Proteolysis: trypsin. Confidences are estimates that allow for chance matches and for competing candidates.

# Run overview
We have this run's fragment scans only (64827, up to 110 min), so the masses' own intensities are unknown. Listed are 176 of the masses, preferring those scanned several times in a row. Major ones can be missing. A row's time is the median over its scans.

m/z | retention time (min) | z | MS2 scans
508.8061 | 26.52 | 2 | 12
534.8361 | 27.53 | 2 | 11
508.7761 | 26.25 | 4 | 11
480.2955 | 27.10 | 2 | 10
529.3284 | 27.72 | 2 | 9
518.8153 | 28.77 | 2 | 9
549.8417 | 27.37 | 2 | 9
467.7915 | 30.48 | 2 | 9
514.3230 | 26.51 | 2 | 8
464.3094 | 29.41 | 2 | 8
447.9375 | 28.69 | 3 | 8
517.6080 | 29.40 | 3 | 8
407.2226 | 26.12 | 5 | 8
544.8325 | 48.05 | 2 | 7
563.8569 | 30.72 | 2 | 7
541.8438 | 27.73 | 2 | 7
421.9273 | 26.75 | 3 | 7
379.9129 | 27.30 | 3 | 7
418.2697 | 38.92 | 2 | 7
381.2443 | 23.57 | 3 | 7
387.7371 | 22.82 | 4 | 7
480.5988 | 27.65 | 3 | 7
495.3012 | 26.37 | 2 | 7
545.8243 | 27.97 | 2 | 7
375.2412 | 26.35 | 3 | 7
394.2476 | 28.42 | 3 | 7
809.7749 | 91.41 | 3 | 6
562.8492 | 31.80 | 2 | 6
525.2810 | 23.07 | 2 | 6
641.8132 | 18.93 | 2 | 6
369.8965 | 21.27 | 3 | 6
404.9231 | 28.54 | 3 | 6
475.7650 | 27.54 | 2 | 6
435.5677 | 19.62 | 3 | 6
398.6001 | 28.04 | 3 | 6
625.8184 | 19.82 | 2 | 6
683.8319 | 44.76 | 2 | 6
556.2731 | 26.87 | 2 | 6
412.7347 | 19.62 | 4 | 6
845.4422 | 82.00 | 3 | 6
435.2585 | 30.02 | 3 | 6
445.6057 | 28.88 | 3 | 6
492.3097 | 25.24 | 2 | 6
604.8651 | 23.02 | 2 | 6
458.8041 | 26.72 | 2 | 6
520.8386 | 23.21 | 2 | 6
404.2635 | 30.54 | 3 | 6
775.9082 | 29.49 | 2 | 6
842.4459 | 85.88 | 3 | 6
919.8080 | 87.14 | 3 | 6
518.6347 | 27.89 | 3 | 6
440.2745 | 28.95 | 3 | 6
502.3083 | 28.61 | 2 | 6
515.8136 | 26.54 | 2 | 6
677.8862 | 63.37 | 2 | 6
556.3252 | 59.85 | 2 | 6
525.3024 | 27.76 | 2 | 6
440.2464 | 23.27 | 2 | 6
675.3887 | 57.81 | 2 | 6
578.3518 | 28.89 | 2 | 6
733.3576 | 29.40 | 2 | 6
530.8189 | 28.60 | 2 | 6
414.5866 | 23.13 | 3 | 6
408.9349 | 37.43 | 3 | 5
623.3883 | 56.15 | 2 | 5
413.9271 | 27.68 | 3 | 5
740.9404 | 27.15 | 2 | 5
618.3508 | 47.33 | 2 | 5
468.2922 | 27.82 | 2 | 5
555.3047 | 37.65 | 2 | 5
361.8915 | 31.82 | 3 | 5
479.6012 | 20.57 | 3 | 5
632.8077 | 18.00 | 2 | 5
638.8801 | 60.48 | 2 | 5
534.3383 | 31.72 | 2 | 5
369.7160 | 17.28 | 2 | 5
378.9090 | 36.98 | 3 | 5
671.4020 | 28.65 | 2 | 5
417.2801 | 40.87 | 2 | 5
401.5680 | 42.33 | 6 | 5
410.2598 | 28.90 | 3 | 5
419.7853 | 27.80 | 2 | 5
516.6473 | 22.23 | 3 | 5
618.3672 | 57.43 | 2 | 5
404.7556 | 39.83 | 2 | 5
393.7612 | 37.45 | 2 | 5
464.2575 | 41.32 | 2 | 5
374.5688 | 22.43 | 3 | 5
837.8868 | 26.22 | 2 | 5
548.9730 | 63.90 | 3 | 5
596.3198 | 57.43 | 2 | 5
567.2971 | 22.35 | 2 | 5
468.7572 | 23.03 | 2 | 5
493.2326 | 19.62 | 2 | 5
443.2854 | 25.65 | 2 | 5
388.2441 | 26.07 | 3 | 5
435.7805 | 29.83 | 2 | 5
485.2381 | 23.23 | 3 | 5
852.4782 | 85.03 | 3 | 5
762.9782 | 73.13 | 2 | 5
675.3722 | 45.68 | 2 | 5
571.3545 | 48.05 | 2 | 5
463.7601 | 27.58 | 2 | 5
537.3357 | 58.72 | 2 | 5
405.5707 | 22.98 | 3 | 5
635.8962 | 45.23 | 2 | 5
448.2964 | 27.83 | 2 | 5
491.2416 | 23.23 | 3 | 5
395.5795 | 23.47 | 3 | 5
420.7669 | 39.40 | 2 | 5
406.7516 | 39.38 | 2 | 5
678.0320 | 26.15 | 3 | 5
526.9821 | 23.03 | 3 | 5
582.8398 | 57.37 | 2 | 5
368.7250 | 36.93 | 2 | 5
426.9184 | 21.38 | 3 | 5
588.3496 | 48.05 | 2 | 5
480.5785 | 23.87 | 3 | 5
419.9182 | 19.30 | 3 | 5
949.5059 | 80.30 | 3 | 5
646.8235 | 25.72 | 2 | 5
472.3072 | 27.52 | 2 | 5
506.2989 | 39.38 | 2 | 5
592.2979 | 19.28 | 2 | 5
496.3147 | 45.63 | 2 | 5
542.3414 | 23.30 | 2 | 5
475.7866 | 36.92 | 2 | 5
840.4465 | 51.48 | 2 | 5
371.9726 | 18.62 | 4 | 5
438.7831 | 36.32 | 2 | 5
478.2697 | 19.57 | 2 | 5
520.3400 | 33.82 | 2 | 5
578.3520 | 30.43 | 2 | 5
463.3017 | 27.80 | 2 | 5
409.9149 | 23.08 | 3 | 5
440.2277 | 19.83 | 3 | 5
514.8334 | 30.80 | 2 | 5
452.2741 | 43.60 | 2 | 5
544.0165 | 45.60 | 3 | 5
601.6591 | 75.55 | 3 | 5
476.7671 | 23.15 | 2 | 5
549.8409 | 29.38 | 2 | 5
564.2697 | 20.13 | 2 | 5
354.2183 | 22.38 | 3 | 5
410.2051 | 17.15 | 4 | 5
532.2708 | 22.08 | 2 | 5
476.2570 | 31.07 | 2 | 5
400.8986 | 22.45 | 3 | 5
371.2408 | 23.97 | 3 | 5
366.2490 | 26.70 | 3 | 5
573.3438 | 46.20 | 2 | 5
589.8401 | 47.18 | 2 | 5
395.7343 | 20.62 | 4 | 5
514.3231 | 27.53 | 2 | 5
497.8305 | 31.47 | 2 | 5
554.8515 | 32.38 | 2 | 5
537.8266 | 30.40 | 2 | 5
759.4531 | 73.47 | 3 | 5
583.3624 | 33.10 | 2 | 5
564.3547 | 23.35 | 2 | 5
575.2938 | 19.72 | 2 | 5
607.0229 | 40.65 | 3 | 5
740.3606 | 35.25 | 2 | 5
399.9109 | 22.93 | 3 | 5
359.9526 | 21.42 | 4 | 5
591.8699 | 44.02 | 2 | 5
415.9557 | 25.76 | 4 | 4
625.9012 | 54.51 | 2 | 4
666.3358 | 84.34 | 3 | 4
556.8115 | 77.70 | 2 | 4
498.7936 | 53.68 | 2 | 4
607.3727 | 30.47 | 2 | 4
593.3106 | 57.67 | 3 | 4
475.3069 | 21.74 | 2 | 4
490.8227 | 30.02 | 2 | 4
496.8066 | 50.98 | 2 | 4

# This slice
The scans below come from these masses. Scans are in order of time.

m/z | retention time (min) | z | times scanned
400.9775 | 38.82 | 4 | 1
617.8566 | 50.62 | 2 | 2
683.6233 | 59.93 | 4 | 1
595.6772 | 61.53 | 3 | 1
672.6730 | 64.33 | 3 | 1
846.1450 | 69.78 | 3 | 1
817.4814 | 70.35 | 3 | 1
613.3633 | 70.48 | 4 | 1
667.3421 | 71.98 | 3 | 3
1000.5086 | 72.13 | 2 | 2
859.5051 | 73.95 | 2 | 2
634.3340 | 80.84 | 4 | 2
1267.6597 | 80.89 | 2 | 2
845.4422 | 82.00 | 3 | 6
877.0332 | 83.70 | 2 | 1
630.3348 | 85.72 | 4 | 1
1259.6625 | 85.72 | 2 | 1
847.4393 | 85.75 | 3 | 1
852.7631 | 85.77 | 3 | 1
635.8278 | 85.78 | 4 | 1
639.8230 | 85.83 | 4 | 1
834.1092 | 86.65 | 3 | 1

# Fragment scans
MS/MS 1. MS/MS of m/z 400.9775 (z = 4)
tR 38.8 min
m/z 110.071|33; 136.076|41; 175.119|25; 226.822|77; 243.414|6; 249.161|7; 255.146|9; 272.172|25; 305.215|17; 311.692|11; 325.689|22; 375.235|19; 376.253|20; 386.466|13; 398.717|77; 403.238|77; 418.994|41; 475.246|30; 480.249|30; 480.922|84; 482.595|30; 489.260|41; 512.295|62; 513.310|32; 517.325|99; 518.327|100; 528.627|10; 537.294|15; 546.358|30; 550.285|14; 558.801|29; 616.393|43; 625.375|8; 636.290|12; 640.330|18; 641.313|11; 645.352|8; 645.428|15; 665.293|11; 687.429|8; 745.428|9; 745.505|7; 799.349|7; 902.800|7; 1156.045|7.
Peak labels:
mz,ion
175.119,y1+
272.172,y2+
403.238,y6++
489.260,y8++
398.717,b4++
480.249,b5++
255.146,y2-NH3+
512.295,y4-NH3+
625.375,y5-NH3+
558.801,y9-NH3++
136.076,immonium Y
305.215,intact tag
Putative peptide: [TMTpro]-YRGDYLTRPR - high

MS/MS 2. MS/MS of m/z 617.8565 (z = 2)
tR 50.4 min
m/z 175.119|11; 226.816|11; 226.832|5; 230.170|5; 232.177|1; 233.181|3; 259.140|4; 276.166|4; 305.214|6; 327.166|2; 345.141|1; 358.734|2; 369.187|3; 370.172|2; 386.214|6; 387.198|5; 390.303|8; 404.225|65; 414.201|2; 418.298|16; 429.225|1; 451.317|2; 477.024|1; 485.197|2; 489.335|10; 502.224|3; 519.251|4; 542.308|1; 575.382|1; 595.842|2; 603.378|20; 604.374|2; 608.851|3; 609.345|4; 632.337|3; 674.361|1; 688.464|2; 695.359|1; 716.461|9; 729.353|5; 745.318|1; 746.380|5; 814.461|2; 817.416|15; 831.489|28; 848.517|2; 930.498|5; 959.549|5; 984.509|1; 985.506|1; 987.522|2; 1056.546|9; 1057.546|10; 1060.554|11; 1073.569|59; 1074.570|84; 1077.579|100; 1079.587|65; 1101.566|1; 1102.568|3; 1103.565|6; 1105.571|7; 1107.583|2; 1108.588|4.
Peak labels:
mz,ion
175.119,y1+
276.166,y2+
404.225,y3+
519.251,y4+
632.337,y5+
746.380,y6+
817.416,y7+
418.298,b1+
489.335,b2+
603.378,b3+
716.461,b4+
831.489,b5+
959.549,b6+
259.140,y2-NH3+
386.214,y3-H2O+
387.198,y3-NH3+
502.224,y4-NH3+
729.353,y6-NH3+
814.461,b5-NH3+
390.303,a1+
575.382,a3+
688.464,a4+
608.851,precursor-H2O++
609.345,precursor-NH3++
345.141,DQT internal
414.201,ANLD internal
305.214,intact tag
Putative peptide: [TMTpro]-LANLDQTR - high

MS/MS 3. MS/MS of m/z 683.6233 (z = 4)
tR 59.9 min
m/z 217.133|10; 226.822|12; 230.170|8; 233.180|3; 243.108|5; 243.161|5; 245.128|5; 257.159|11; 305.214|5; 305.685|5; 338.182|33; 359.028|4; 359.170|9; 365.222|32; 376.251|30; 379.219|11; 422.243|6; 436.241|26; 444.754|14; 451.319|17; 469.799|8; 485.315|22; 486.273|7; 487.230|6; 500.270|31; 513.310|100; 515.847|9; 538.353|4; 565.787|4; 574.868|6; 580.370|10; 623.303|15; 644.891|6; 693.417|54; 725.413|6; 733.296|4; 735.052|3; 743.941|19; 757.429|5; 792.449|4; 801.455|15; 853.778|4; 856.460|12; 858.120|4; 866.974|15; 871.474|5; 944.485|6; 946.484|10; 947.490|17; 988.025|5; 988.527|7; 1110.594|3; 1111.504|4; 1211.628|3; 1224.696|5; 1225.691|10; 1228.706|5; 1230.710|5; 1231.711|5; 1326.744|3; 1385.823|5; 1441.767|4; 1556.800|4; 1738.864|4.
Peak labels:
mz,ion
451.319,y1+
515.847,y3++
580.370,y4++
644.891,y5++
1385.823,y6+
693.417,y6++
743.941,y7++
801.455,y8++
866.974,y9++
988.025,y11++
376.251,b1+
513.310,b2+
257.159,b2++
305.685,b3++
757.429,b4+
379.219,b4++
871.474,b5+
436.241,b5++
500.270,b6++
565.787,b7++
623.303,b8++
792.449,y8-H2O++
485.315,a2+
217.133,PF-CO internal
243.108,NQ internal
245.128,PF internal
359.170,PFN internal
487.230,PFNQ internal
733.296,PFNQMD internal
305.214,intact tag
988.527,y11++ isotope
Putative peptide: [TMTpro]-AHPFNQMDTPEEFK[TMTpro]K[TMTpro] - high

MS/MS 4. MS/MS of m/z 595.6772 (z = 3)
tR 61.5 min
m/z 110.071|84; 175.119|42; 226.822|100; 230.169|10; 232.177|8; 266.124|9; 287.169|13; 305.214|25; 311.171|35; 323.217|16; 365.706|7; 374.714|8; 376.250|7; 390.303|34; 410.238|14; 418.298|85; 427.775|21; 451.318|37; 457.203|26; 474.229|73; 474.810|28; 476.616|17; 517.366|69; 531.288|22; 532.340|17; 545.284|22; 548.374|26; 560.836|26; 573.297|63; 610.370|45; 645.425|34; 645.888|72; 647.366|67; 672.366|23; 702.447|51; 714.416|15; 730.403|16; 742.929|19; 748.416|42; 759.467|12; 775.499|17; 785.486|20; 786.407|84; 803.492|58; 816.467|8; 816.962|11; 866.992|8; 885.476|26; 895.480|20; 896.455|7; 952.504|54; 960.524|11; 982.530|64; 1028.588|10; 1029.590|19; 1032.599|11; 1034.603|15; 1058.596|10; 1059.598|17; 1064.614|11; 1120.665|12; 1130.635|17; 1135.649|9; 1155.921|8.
Peak labels:
mz,ion
175.119,y1+
474.229,y4+
573.297,y5+
672.366,y6+
786.407,y7+
885.476,y8+
982.530,y9+
418.298,b1+
517.366,b2+
645.425,b3+
702.447,b4+
803.492,b5+
457.203,y4-NH3+
785.486,b5-H2O+
390.303,a1+
775.499,a5+
311.171,PVN internal
410.238,PVNV internal
305.214,intact tag
Putative peptide: [TMTpro]-IVQGTPVNVVPSDR - high
Another precursor seems to contribute: [TMTpro]-INDTFGHAVGDEVIK[TMTpro]R [z=4] - b2+ 532.340, b3+ 647.366, b4+ 748.416, b5+ 895.480, b6+ 952.504, y7+ 1120.665

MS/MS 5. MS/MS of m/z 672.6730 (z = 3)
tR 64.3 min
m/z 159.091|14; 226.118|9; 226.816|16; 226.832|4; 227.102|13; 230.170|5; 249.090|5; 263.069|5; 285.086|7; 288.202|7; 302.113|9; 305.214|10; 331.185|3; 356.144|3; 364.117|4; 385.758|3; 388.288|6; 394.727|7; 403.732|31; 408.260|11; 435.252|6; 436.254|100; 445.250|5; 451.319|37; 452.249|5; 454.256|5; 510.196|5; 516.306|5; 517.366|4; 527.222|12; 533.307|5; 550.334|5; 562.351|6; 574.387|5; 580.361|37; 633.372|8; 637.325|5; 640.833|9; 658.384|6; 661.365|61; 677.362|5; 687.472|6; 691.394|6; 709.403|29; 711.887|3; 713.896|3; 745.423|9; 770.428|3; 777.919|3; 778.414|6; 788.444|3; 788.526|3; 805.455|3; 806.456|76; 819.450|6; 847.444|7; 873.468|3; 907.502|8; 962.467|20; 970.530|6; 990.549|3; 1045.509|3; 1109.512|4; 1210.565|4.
Peak labels:
mz,ion
451.319,y1+
580.361,y2+
709.403,y3+
806.456,y4+
403.732,y4++
907.502,y5+
454.256,y5++
436.254,b1+
533.307,b2+
661.365,b3+
847.444,b4+
962.467,b5+
1109.512,b6+
562.351,y2-H2O+
691.394,y3-H2O+
788.444,y4-H2O+
394.727,y4-H2O++
445.250,y5-H2O++
1045.509,b6-CH4SO+
408.260,a1+
633.372,a3+
819.450,a4+
226.118,PQ internal
227.102,PE internal
249.090,M[Oxidation]T internal
263.069,DM[Oxidation] internal
302.113,WD internal
356.144,PEE internal
364.117,DM[Oxidation]T internal
527.222,PQWD internal
159.091,immonium W
305.214,intact tag
Putative peptide: [TMTpro]-MPQWDM[Oxidation]TPEEK[TMTpro] - high

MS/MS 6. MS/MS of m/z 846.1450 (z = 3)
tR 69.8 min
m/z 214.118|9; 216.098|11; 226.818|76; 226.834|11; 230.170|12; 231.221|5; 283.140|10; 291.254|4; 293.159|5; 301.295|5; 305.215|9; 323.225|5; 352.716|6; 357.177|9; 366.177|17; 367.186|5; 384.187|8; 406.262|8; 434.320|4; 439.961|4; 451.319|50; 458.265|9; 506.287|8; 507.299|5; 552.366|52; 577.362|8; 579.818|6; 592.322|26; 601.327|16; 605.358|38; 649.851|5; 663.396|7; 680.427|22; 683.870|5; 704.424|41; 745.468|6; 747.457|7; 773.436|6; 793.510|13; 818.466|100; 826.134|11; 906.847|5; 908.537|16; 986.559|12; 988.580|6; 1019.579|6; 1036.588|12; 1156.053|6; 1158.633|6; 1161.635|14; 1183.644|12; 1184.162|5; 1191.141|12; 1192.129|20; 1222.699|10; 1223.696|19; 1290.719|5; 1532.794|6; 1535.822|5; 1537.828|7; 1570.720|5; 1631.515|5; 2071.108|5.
Peak labels:
mz,ion
451.319,y1+
552.366,y2+
680.427,y3+
793.510,y4+
908.537,y5+
1036.588,y6+
1222.699,y8+
506.287,b3+
605.358,b4+
704.424,b5+
818.466,b6+
986.559,b8+
663.396,y3-NH3+
1019.579,y6-NH3+
2071.108,y17-NH3+
1183.644,b10-H2O+
577.362,a4+
214.118,VN internal
216.098,NT internal
283.140,NPA internal
357.177,QDL internal
384.187,PANT internal
305.215,intact tag
Putative peptide: [TMTpro]-SGGVVNPANTISVQDLQTK[TMTpro] - high

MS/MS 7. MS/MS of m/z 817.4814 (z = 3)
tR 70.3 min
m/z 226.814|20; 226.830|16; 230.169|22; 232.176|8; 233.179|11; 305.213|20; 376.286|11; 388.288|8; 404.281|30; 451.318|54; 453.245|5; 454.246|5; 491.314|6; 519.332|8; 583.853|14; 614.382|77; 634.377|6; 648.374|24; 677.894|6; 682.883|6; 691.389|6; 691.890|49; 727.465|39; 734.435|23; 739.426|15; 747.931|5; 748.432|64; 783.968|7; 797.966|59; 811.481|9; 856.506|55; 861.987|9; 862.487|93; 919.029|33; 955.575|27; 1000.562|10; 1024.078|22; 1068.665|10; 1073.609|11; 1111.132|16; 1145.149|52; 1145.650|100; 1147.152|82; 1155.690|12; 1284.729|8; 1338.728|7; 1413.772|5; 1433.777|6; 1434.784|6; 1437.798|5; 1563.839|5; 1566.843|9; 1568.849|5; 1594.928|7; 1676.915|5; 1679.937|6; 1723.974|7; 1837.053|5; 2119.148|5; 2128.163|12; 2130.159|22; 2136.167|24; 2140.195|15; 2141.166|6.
Peak labels:
mz,ion
451.318,y1+
614.382,y2+
727.465,y3+
856.506,y4+
955.575,y5+
1068.665,y6+
1155.690,y7+
1284.729,y8+
1413.772,y9+
1024.078,y12++
404.281,b1+
491.314,b2+
519.332,b4++
583.853,b5++
648.374,b6++
691.890,b7++
748.432,b8++
1594.928,b9+
797.966,b9++
1723.974,b10+
862.487,b10++
1837.053,b11+
919.029,b11++
1000.562,b12++
682.883,b7-H2O++
739.426,b8-H2O++
376.286,a1+
811.481,precursor-H2O+++
691.389,K[TMTpro]EE internal
305.213,intact tag
Putative peptide: [TMTpro]-VSNK[TMTpro]EESLVEIYK[TMTpro] - high

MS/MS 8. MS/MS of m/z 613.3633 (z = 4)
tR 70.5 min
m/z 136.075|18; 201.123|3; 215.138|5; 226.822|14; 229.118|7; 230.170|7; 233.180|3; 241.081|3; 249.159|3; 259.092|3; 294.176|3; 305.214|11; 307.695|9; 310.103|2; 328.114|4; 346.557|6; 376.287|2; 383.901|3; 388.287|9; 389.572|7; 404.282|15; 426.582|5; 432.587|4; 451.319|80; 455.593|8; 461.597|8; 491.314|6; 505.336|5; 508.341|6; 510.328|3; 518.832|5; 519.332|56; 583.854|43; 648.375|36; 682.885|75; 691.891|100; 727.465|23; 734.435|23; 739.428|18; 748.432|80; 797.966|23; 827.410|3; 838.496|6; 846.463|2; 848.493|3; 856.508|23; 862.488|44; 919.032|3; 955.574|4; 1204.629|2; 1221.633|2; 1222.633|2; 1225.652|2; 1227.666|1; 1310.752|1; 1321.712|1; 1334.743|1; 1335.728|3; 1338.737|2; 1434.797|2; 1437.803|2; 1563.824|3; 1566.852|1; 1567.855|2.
The same neutral mass as scan 7, at another charge and at about the same time. Shared peaks include that scan's b8++, b9++, b10++, b11++, y1+, y3+, y4+ and y5+.
Peak labels:
mz,ion
451.319,y1+
307.695,y2++
727.465,y3+
856.508,y4+
955.574,y5+
404.282,b1+
491.314,b2+
519.332,b4++
583.854,b5++
648.375,b6++
691.891,b7++
748.432,b8++
797.966,b9++
862.488,b10++
919.032,b11++
838.496,y4-H2O+
510.328,b4-H2O++
682.885,b7-H2O++
739.428,b8-H2O++
376.287,a1+
201.123,SL internal
229.118,VE internal
241.081,EE-H2O internal
259.092,EE internal
136.075,immonium Y
305.214,intact tag
Putative peptide: [TMTpro]-VSNK[TMTpro]EESLVEIYK[TMTpro] - high

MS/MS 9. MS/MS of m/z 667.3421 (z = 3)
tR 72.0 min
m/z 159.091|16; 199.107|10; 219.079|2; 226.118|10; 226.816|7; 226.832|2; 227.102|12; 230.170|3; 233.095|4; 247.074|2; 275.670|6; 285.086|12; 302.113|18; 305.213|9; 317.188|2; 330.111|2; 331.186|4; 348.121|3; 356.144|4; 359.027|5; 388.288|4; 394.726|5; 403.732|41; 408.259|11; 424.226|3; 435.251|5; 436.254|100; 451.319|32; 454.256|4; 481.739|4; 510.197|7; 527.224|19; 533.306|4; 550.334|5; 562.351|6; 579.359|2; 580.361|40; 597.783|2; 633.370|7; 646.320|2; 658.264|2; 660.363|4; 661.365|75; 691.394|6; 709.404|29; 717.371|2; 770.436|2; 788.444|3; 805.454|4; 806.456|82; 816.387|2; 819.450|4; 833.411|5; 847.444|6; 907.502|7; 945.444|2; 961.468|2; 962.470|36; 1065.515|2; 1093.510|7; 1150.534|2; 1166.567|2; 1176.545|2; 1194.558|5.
Relative to scan 5, the neutral mass is about 15.99 Da lighter. Recurring here: that scan's b5+, y1+, y2+, y3+, y4+, y4++, y5+ and y5++. Shifted by that mass: that scan's b6+ to 1093.510.
Peak labels:
mz,ion
451.319,y1+
580.361,y2+
709.404,y3+
806.456,y4+
403.732,y4++
907.502,y5+
454.256,y5++
436.254,b1+
533.306,b2+
661.365,b3+
847.444,b4+
962.470,b5+
1093.510,b6+
1194.558,b7+
562.351,y2-H2O+
691.394,y3-H2O+
788.444,y4-H2O+
394.726,y4-H2O++
945.444,b5-NH3+
1176.545,b7-H2O+
408.259,a1+
633.370,a3+
819.450,a4+
1065.515,a6+
1166.567,a7+
199.107,TP internal
219.079,DM-CO internal
226.118,PQ internal
227.102,PE internal
233.095,MT internal
247.074,DM internal
302.113,WD internal
330.111,DMT-H2O internal
348.121,DMT internal
356.144,PEE internal
527.224,PQWD internal
658.264,PQWDM internal
159.091,immonium W
305.213,intact tag
Putative peptide: [TMTpro]-MPQWDMTPEEK[TMTpro] - high

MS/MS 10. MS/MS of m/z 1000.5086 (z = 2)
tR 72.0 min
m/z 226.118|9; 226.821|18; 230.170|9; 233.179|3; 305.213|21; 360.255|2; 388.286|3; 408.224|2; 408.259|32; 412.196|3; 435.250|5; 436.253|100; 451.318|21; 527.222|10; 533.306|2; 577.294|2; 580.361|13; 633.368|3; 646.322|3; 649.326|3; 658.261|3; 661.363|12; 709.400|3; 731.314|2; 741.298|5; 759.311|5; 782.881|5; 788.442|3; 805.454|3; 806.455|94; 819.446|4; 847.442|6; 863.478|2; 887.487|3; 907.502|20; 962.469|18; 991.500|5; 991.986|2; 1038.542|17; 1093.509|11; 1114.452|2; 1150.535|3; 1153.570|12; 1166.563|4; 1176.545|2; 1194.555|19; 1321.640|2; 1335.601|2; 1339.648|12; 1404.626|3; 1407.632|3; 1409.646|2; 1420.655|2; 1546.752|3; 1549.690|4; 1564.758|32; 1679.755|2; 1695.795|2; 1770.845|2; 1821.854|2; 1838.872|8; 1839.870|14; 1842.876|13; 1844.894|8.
The same neutral mass as scan 9, at another charge and at about the same time. Shared peaks include scan 9's b5+, b6+, b7+, y1+, y2+, y3+, y4+ and y5+.
Peak labels:
mz,ion
451.318,y1+
580.361,y2+
709.400,y3+
806.455,y4+
907.502,y5+
1038.542,y6+
1153.570,y7+
577.294,y7++
1339.648,y8+
1564.758,y10+
782.881,y10++
436.253,b1+
533.306,b2+
661.363,b3+
847.442,b4+
962.469,b5+
1093.509,b6+
1194.555,b7+
1420.655,b9+
1549.690,b10+
788.442,y4-H2O+
1321.640,y8-H2O+
1546.752,y10-H2O+
1176.545,b7-H2O+
408.259,a1+
633.368,a3+
819.446,a4+
1166.563,a7+
991.500,precursor-H2O++
991.986,precursor-NH3++
226.118,PQ internal
412.196,PQW internal
527.222,PQWD internal
658.261,PQWDM internal
759.311,PQWDMT internal
305.213,intact tag
Putative peptide: [TMTpro]-MPQWDMTPEEK[TMTpro] - high

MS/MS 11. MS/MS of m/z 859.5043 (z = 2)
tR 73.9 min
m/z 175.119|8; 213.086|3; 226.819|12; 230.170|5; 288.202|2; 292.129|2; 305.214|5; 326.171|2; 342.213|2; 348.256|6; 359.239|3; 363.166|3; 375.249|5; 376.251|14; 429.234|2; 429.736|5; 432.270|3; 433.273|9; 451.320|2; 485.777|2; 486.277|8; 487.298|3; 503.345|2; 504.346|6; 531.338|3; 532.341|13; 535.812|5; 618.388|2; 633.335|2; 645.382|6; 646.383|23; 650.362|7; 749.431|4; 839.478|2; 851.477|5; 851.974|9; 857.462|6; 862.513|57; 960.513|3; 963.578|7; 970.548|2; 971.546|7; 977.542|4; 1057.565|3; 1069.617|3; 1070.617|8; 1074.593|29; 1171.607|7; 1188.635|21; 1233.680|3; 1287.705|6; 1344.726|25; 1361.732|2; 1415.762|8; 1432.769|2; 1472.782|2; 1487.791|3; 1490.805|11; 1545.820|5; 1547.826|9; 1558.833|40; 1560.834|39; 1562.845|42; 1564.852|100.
Peak labels:
mz,ion
451.320,y1+
963.578,y7+
305.214,intact tag
Putative peptide: TGAELLAVPGIASSK[TMTpro] - very low

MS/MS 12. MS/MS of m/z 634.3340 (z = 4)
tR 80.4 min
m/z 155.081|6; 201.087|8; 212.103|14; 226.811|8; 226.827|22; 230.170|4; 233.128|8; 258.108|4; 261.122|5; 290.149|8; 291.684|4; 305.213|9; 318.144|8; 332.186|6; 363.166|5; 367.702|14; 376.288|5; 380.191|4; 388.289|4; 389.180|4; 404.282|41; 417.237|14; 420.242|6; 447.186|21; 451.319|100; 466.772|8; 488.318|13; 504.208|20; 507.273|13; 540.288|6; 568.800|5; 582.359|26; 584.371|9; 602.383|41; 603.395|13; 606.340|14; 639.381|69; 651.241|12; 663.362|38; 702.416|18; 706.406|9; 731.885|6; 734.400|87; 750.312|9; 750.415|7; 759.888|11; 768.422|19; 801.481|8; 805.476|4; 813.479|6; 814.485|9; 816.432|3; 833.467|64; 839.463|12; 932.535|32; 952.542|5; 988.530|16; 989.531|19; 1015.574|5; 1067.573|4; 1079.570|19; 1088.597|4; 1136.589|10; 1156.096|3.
Peak labels:
mz,ion
451.319,y1+
582.359,y2+
291.684,y2++
639.381,y3+
768.422,y4+
839.463,y5+
952.542,y6+
1067.573,y7+
420.242,b1+
507.273,b2+
606.340,b3+
663.362,b4+
734.400,b5+
833.467,b6+
932.535,b7+
1079.570,b8+
1136.589,b9+
750.415,y4-H2O+
1015.574,b8-CH4SO+
706.406,a5+
805.476,a6+
155.081,GP internal
201.087,AE internal
233.128,PY-CO internal
258.108,AEG internal
261.122,PY internal
318.144,GPY internal
389.180,GPYA internal
447.186,PYAD internal
305.213,intact tag
Putative peptide: [TMTpro]-DSVGAVVM[Oxidation]GPYADLAEGMK[TMTpro] - high

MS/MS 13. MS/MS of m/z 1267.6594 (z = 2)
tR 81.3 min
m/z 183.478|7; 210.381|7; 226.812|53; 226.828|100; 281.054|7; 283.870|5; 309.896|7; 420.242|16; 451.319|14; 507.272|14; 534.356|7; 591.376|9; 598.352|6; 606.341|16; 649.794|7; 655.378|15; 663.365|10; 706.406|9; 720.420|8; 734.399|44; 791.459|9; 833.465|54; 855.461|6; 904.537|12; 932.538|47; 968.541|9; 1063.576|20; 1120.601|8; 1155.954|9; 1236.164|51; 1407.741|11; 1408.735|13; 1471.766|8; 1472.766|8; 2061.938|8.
Same neutral mass as scan 12, at another charge. A modification may sit on another residue here, which would move the fragments between the two sites. Shared peaks include scan 12's b1+, b2+, b3+, b4+, b5+, b6+, b7+ and y1+.
Peak labels:
mz,ion
451.319,y1+
598.352,y2+
655.378,y3+
855.461,y5+
968.541,y6+
420.242,b1+
507.272,b2+
606.341,b3+
663.365,b4+
734.399,b5+
833.465,b6+
932.538,b7+
1063.576,b8+
1120.601,b9+
534.356,y2-CH4SO+
591.376,y3-CH4SO+
720.420,y4-CH4SO+
791.459,y5-CH4SO+
1407.741,y11-CH4SO+
706.406,a5+
904.537,a7+
1408.735,y11-CH4SO+ isotope
Putative peptide: [TMTpro]-DSVGAVVMGPYADLAEGM[Oxidation]K[TMTpro] - high

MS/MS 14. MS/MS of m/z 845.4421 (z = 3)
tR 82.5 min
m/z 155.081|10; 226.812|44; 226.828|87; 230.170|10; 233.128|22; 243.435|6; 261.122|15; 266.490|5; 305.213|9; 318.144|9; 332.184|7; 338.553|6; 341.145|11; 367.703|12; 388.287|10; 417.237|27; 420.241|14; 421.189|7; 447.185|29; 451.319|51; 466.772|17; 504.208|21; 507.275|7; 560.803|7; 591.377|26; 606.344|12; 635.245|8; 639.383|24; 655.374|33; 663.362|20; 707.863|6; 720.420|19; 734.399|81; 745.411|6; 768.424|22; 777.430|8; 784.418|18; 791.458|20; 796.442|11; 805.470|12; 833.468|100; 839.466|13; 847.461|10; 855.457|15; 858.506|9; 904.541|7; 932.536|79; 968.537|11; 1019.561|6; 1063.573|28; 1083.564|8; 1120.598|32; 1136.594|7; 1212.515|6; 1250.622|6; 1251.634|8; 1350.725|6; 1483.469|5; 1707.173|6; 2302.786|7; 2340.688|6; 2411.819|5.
The same neutral mass as scan 13, at another charge. Shared peaks include scan 13's b6+, b7+, b8+, b9+, y1+, y3+, y5+ and y6+.
Peak labels:
mz,ion
451.319,y1+
655.374,y3+
784.418,y4+
855.457,y5+
968.537,y6+
1083.564,y7+
707.863,y10++
420.241,b1+
507.275,b2+
606.344,b3+
663.362,b4+
734.399,b5+
833.468,b6+
932.536,b7+
1063.573,b8+
1120.598,b9+
591.377,y3-CH4SO+
720.420,y4-CH4SO+
791.458,y5-CH4SO+
1019.561,y7-CH4SO+
1136.594,y8-H2O+
1350.725,y10-CH4SO+
805.470,a6+
904.541,a7+
155.081,GP internal
233.128,PY-CO internal
261.122,PY internal
318.144,GPY internal
447.185,PYAD internal
305.213,intact tag
Putative peptide: [TMTpro]-DSVGAVVMGPYADLAEGM[Oxidation]K[TMTpro] - high

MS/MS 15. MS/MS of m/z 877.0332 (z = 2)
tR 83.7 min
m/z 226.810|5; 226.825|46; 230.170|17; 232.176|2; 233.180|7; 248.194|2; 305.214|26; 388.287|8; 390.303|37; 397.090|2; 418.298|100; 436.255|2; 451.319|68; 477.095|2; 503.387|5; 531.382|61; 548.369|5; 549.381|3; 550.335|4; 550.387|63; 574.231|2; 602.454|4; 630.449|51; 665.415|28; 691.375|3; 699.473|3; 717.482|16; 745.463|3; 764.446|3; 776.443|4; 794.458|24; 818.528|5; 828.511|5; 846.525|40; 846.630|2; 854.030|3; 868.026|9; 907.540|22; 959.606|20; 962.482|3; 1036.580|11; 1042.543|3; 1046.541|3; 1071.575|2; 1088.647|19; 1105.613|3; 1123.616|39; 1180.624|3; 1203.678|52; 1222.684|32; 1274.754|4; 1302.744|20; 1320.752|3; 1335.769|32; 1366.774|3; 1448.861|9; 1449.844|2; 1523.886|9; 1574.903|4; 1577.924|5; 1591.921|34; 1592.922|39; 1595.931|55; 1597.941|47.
Peak labels:
mz,ion
451.319,y1+
550.387,y2+
665.415,y3+
794.458,y4+
907.540,y5+
1036.580,y6+
1123.616,y7+
1222.684,y8+
1335.769,y9+
418.298,b1+
531.382,b2+
630.449,b3+
717.482,b4+
846.525,b5+
959.606,b6+
1088.647,b7+
1203.678,b8+
1302.744,b9+
776.443,y4-H2O+
1105.613,y7-H2O+
699.473,b4-H2O+
828.511,b5-H2O+
390.303,a1+
503.387,a2+
602.454,a3+
818.528,a5+
1274.754,a9+
868.026,precursor-H2O++
305.214,intact tag
Putative peptide: [TMTpro]-IIVSELEDVK[TMTpro] - high

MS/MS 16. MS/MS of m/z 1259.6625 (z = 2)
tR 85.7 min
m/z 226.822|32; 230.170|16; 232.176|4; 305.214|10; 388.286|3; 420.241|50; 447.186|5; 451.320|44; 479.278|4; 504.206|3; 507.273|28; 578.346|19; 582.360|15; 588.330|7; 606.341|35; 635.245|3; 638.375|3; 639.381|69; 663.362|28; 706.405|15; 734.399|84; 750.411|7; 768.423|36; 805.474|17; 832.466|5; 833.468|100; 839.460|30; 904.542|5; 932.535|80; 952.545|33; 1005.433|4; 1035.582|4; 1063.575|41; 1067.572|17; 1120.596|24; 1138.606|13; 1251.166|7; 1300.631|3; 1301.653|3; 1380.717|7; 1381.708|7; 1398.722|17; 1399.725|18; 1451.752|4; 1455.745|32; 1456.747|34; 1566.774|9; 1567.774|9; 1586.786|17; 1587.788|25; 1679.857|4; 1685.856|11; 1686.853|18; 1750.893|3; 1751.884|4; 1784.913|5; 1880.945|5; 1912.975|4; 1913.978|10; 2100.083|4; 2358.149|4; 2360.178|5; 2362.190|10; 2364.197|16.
Against scan 13, this peptide measures about 15.99 Da lighter. Recurring here: scan 13's b3+, b4+, b5+, b6+, b7+, b8+, b9+ and y1+. Shifted by that mass: that scan's y2+ to 582.360, y3+ to 639.381, y5+ to 839.460, y6+ to 952.545.
Peak labels:
mz,ion
451.320,y1+
582.360,y2+
639.381,y3+
768.423,y4+
839.460,y5+
952.545,y6+
1067.572,y7+
1138.606,y8+
1398.722,y10+
1455.745,y11+
1586.786,y12+
1685.856,y13+
1784.913,y14+
1912.975,y16+
420.241,b1+
507.273,b2+
606.341,b3+
663.362,b4+
734.399,b5+
833.468,b6+
932.535,b7+
1063.575,b8+
1120.596,b9+
1380.717,b11+
1451.752,b12+
1566.774,b13+
1679.857,b14+
1750.893,b15+
750.411,y4-H2O+
1381.708,y10-NH3+
588.330,b3-H2O+
479.278,a2+
578.346,a3+
706.405,a5+
805.474,a6+
904.542,a7+
1035.582,a8+
447.186,PYAD internal
305.214,intact tag
1399.725,y10+ isotope
1456.747,y11+ isotope
1567.774,b13+ isotope
1587.788,y12+ isotope
1686.853,y13+ isotope
1751.884,b15+ isotope
Putative peptide: [TMTpro]-DSVGAVVMGPYADLAEGMK[TMTpro] - high

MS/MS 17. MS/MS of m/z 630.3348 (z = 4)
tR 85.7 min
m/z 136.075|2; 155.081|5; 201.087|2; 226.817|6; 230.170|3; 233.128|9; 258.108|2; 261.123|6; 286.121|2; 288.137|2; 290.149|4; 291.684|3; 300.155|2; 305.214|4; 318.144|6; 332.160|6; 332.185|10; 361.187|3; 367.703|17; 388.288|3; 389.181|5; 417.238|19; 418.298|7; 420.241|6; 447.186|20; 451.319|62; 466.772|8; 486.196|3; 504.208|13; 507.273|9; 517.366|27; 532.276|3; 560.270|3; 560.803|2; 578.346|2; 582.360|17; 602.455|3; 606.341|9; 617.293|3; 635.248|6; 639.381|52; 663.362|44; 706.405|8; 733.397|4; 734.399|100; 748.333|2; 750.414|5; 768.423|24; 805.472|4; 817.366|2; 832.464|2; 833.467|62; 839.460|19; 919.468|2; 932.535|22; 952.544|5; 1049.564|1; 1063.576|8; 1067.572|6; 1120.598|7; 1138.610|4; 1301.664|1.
The same neutral mass as scan 16, at another charge and at about the same time. The peaks in common include that scan's y1+, y2+, y3+, y4+, y5+, y6+, y7+ and y8+.
Peak labels:
mz,ion
451.319,y1+
582.360,y2+
291.684,y2++
639.381,y3+
768.423,y4+
839.460,y5+
952.544,y6+
1067.572,y7+
1138.610,y8+
1301.664,y9+
420.241,b1+
507.273,b2+
606.341,b3+
663.362,b4+
734.399,b5+
833.467,b6+
932.535,b7+
1063.576,b8+
1120.598,b9+
750.414,y4-H2O+
1049.564,y7-H2O+
560.803,y8-H2O++
578.346,a3+
706.405,a5+
805.472,a6+
155.081,GP internal
201.087,AE internal
233.128,PY-CO internal
258.108,AEG internal
261.123,PY internal
286.121,MGP internal
288.137,VMG internal
300.155,ADL internal
318.144,GPY internal
332.160,PYA internal
389.181,GPYA internal
447.186,PYAD internal
560.270,PYADL internal
136.075,immonium Y
305.214,intact tag
Putative peptide: [TMTpro]-DSVGAVVMGPYADLAEGMK[TMTpro] - high

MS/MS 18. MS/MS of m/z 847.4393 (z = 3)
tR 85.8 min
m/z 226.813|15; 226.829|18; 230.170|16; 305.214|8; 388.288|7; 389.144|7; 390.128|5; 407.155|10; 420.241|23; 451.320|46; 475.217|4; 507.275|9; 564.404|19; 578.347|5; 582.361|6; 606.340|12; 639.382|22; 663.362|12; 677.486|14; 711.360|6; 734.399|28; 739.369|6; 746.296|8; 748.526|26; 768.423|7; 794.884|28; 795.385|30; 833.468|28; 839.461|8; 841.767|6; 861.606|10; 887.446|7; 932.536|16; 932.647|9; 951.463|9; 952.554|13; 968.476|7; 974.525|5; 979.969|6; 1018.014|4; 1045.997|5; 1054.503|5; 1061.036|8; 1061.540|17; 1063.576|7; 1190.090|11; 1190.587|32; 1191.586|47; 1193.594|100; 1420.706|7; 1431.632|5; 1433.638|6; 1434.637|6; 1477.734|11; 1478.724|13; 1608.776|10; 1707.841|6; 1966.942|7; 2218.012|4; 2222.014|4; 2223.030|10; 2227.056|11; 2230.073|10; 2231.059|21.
Against scan 16, the neutral mass is about 21.99 Da heavier. The peaks in common include that scan's b7+, b8+, y1+, y2+, y3+, y4+, y5+ and y6+. Shifted by that mass: that scan's y10+ to 1420.706, y11+ to 1477.734, y12+ to 1608.776, y13+ to 1707.841.
Peak labels:
mz,ion
451.320,y1+
582.361,y2+
639.382,y3+
768.423,y4+
839.461,y5+
952.554,y6+
1420.706,y10+
1477.734,y11+
739.369,y11++
1608.776,y12+
1707.841,y13+
1061.036,y18++
420.241,b1+
507.275,b2+
606.340,b3+
663.362,b4+
734.399,b5+
833.468,b6+
932.536,b7+
1063.576,b8+
578.347,a3+
841.767,precursor-NH3+++
305.214,intact tag
1061.540,y18++ isotope
Putative peptide: [TMTpro]-DSVGAVVMGPYADLAEGMK[TMTpro] with a sodium ion in place of a proton (+21.982 Da) (unlocalised) - fairly high

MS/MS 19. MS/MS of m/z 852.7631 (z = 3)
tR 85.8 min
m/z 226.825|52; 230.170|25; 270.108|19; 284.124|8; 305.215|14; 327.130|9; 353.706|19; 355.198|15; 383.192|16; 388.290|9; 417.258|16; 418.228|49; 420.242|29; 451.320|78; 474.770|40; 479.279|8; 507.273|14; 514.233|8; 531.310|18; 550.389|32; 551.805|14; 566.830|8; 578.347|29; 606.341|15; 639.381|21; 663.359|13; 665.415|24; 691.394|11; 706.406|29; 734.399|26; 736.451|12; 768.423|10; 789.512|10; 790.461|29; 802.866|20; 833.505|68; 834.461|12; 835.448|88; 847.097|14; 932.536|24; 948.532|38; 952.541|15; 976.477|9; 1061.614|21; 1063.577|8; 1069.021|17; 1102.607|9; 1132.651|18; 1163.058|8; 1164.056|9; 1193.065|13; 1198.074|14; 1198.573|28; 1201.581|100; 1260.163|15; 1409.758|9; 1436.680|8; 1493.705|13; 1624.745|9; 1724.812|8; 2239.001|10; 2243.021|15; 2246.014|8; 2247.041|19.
Relative to scan 16, this peptide measures about 37.96 Da heavier. The peaks in common include scan 16's b4+, b5+, b7+, b8+, y1+, y3+, y4+ and y6+. Shifted by that mass: that scan's y10+ to 1436.680, y11+ to 1493.705, y12+ to 1624.745.
Peak labels:
mz,ion
451.320,y1+
639.381,y3+
768.423,y4+
952.541,y6+
1436.680,y10+
1493.705,y11+
1624.745,y12+
1069.021,y18++
420.242,b1+
507.273,b2+
606.341,b3+
663.359,b4+
734.399,b5+
932.536,b7+
1063.577,b8+
479.279,a2+
578.347,a3+
706.406,a5+
305.215,intact tag
Putative peptide: [TMTpro]-DSVGAVVMGPYADLAEGMK[TMTpro] plus a potassium ion in place of a proton (+37.956 Da), site not determined - fairly high

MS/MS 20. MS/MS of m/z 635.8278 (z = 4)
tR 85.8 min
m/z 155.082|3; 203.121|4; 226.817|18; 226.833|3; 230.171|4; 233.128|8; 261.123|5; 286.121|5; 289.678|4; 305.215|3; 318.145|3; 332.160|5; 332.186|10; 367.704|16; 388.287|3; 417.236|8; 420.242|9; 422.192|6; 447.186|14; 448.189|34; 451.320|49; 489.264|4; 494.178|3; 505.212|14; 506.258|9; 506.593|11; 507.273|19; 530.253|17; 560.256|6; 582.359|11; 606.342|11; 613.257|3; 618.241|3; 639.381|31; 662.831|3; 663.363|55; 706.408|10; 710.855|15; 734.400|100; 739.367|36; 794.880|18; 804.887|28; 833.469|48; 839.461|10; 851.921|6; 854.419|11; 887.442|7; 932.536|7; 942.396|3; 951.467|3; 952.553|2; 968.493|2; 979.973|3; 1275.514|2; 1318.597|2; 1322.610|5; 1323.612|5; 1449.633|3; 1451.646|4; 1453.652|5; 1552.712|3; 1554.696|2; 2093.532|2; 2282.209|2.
The same neutral mass as scan 18, at another charge and at about the same time. The peaks in common include scan 18's b6+, b7+, y1+, y2+, y3+, y5+, y6+ and y11++.
Peak labels:
mz,ion
451.320,y1+
582.359,y2+
639.381,y3+
839.461,y5+
952.553,y6+
710.855,y10++
739.367,y11++
804.887,y12++
854.419,y13++
420.242,b1+
507.273,b2+
606.342,b3+
663.363,b4+
734.400,b5+
833.469,b6+
932.536,b7+
489.264,b2-H2O+
706.408,a5+
155.082,GP internal
233.128,PY-CO internal
261.123,PY internal
286.121,MGP internal
318.145,GPY internal
332.160,PYA internal
305.215,intact tag
Putative peptide: [TMTpro]-DSVGAVVMGPYADLAEGMK[TMTpro] plus a sodium ion in place of a proton (+21.982 Da), site not determined - fairly high

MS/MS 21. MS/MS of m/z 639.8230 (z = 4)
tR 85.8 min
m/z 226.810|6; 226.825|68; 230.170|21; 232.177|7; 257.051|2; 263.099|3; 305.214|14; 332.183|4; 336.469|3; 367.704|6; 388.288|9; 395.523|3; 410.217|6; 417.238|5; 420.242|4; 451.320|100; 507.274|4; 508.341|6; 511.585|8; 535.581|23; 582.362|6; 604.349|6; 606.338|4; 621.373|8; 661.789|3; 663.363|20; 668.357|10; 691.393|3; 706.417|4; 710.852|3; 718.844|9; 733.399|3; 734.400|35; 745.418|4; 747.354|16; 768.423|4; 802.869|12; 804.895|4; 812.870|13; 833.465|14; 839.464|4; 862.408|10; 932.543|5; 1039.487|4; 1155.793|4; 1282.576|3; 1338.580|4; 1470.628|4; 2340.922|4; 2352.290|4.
The same neutral mass as scan 19, in a different charge state and at about the same time. Shared peaks include that scan's b1+, b2+, b3+, b4+, b5+, b7+, y1+ and y4+.
Peak labels:
mz,ion
451.320,y1+
582.362,y2+
768.423,y4+
839.464,y5+
718.844,y10++
747.354,y11++
812.870,y12++
862.408,y13++
420.242,b1+
507.274,b2+
606.338,b3+
663.363,b4+
734.400,b5+
833.465,b6+
932.543,b7+
621.373,y3-H2O+
305.214,intact tag
Putative peptide: [TMTpro]-DSVGAVVMGPYADLAEGMK[TMTpro] with a potassium ion in place of a proton (+37.956 Da) (unlocalised) - fairly high

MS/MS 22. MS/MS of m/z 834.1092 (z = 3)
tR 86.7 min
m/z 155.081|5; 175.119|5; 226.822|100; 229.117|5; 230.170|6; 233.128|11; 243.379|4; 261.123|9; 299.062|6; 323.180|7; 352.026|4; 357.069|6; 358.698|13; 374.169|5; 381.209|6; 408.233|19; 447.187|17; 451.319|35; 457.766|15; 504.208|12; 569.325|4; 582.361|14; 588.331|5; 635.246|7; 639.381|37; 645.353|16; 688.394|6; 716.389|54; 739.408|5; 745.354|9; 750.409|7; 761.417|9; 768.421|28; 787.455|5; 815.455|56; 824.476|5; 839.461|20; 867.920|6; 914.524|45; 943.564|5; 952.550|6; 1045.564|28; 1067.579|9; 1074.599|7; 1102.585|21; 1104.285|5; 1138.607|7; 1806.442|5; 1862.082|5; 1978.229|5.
Relative to scan 17, the neutral mass is about 18.00 Da lighter. The peaks in common include scan 17's y1+, y2+, y3+, y4+, y5+, y6+, y7+ and y8+. Moved by the same mass: that scan's b3+ to 588.331, b4+ to 645.353, b5+ to 716.389, b6+ to 815.455, b7+ to 914.524.
Peak labels:
mz,ion
451.319,y1+
582.361,y2+
639.381,y3+
768.421,y4+
839.461,y5+
952.550,y6+
1067.579,y7+
1138.607,y8+
588.331,b3+
645.353,b4+
716.389,b5+
815.455,b6+
914.524,b7+
1045.564,b8+
1102.585,b9+
750.409,y4-H2O+
688.394,a5+
1074.599,a9+
155.081,GP internal
229.117,DL internal
233.128,PY-CO internal
261.123,PY internal
447.187,PYAD internal
Putative peptide: [TMTpro]-D[Dehydrated]SVGAVVMGPYADLAEGMK[TMTpro] - low; else [TMTpro]-DS[Dehydrated]VGAVVMGPYADLAEGMK[TMTpro] - very low
These differ only in where the modification sits.

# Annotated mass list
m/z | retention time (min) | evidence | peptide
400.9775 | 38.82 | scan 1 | [TMTpro]-YRGDYLTRPR
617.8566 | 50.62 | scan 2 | [TMTpro]-LANLDQTR
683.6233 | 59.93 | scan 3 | [TMTpro]-AHPFNQMDTPEEFK[TMTpro]K[TMTpro]
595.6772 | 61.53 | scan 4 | [TMTpro]-IVQGTPVNVVPSDR
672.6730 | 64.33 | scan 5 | [TMTpro]-MPQWDM[Oxidation]TPEEK[TMTpro]
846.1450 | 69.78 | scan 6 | [TMTpro]-SGGVVNPANTISVQDLQTK[TMTpro]
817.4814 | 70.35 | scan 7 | [TMTpro]-VSNK[TMTpro]EESLVEIYK[TMTpro]
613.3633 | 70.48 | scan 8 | [TMTpro]-VSNK[TMTpro]EESLVEIYK[TMTpro]
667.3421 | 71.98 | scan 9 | [TMTpro]-MPQWDMTPEEK[TMTpro]
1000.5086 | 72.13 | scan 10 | [TMTpro]-MPQWDMTPEEK[TMTpro]
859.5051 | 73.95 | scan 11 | TGAELLAVPGIASSK[TMTpro] (only a guess)
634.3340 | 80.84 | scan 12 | [TMTpro]-DSVGAVVM[Oxidation]GPYADLAEGMK[TMTpro]
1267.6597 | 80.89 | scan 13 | [TMTpro]-DSVGAVVMGPYADLAEGM[Oxidation]K[TMTpro]
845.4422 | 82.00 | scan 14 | [TMTpro]-DSVGAVVMGPYADLAEGM[Oxidation]K[TMTpro]
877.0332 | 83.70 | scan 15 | [TMTpro]-IIVSELEDVK[TMTpro]
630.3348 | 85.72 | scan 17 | [TMTpro]-DSVGAVVMGPYADLAEGMK[TMTpro]
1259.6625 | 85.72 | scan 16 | [TMTpro]-DSVGAVVMGPYADLAEGMK[TMTpro]
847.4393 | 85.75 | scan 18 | [TMTpro]-DSVGAVVMGPYADLAEGMK[TMTpro] + a sodium ion in place of a proton (+21.982 Da) (site open)
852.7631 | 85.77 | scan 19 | [TMTpro]-DSVGAVVMGPYADLAEGMK[TMTpro] with a potassium ion in place of a proton (+37.956 Da); the site is not settled
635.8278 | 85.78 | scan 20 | [TMTpro]-DSVGAVVMGPYADLAEGMK[TMTpro] and a sodium ion in place of a proton (+21.982 Da), position not fixed by the fragments
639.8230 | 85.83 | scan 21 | [TMTpro]-DSVGAVVMGPYADLAEGMK[TMTpro] and a potassium ion in place of a proton (+37.956 Da), position not fixed by the fragments
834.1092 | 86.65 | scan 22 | [TMTpro]-D[Dehydrated]SVGAVVMGPYADLAEGMK[TMTpro] (site uncertain)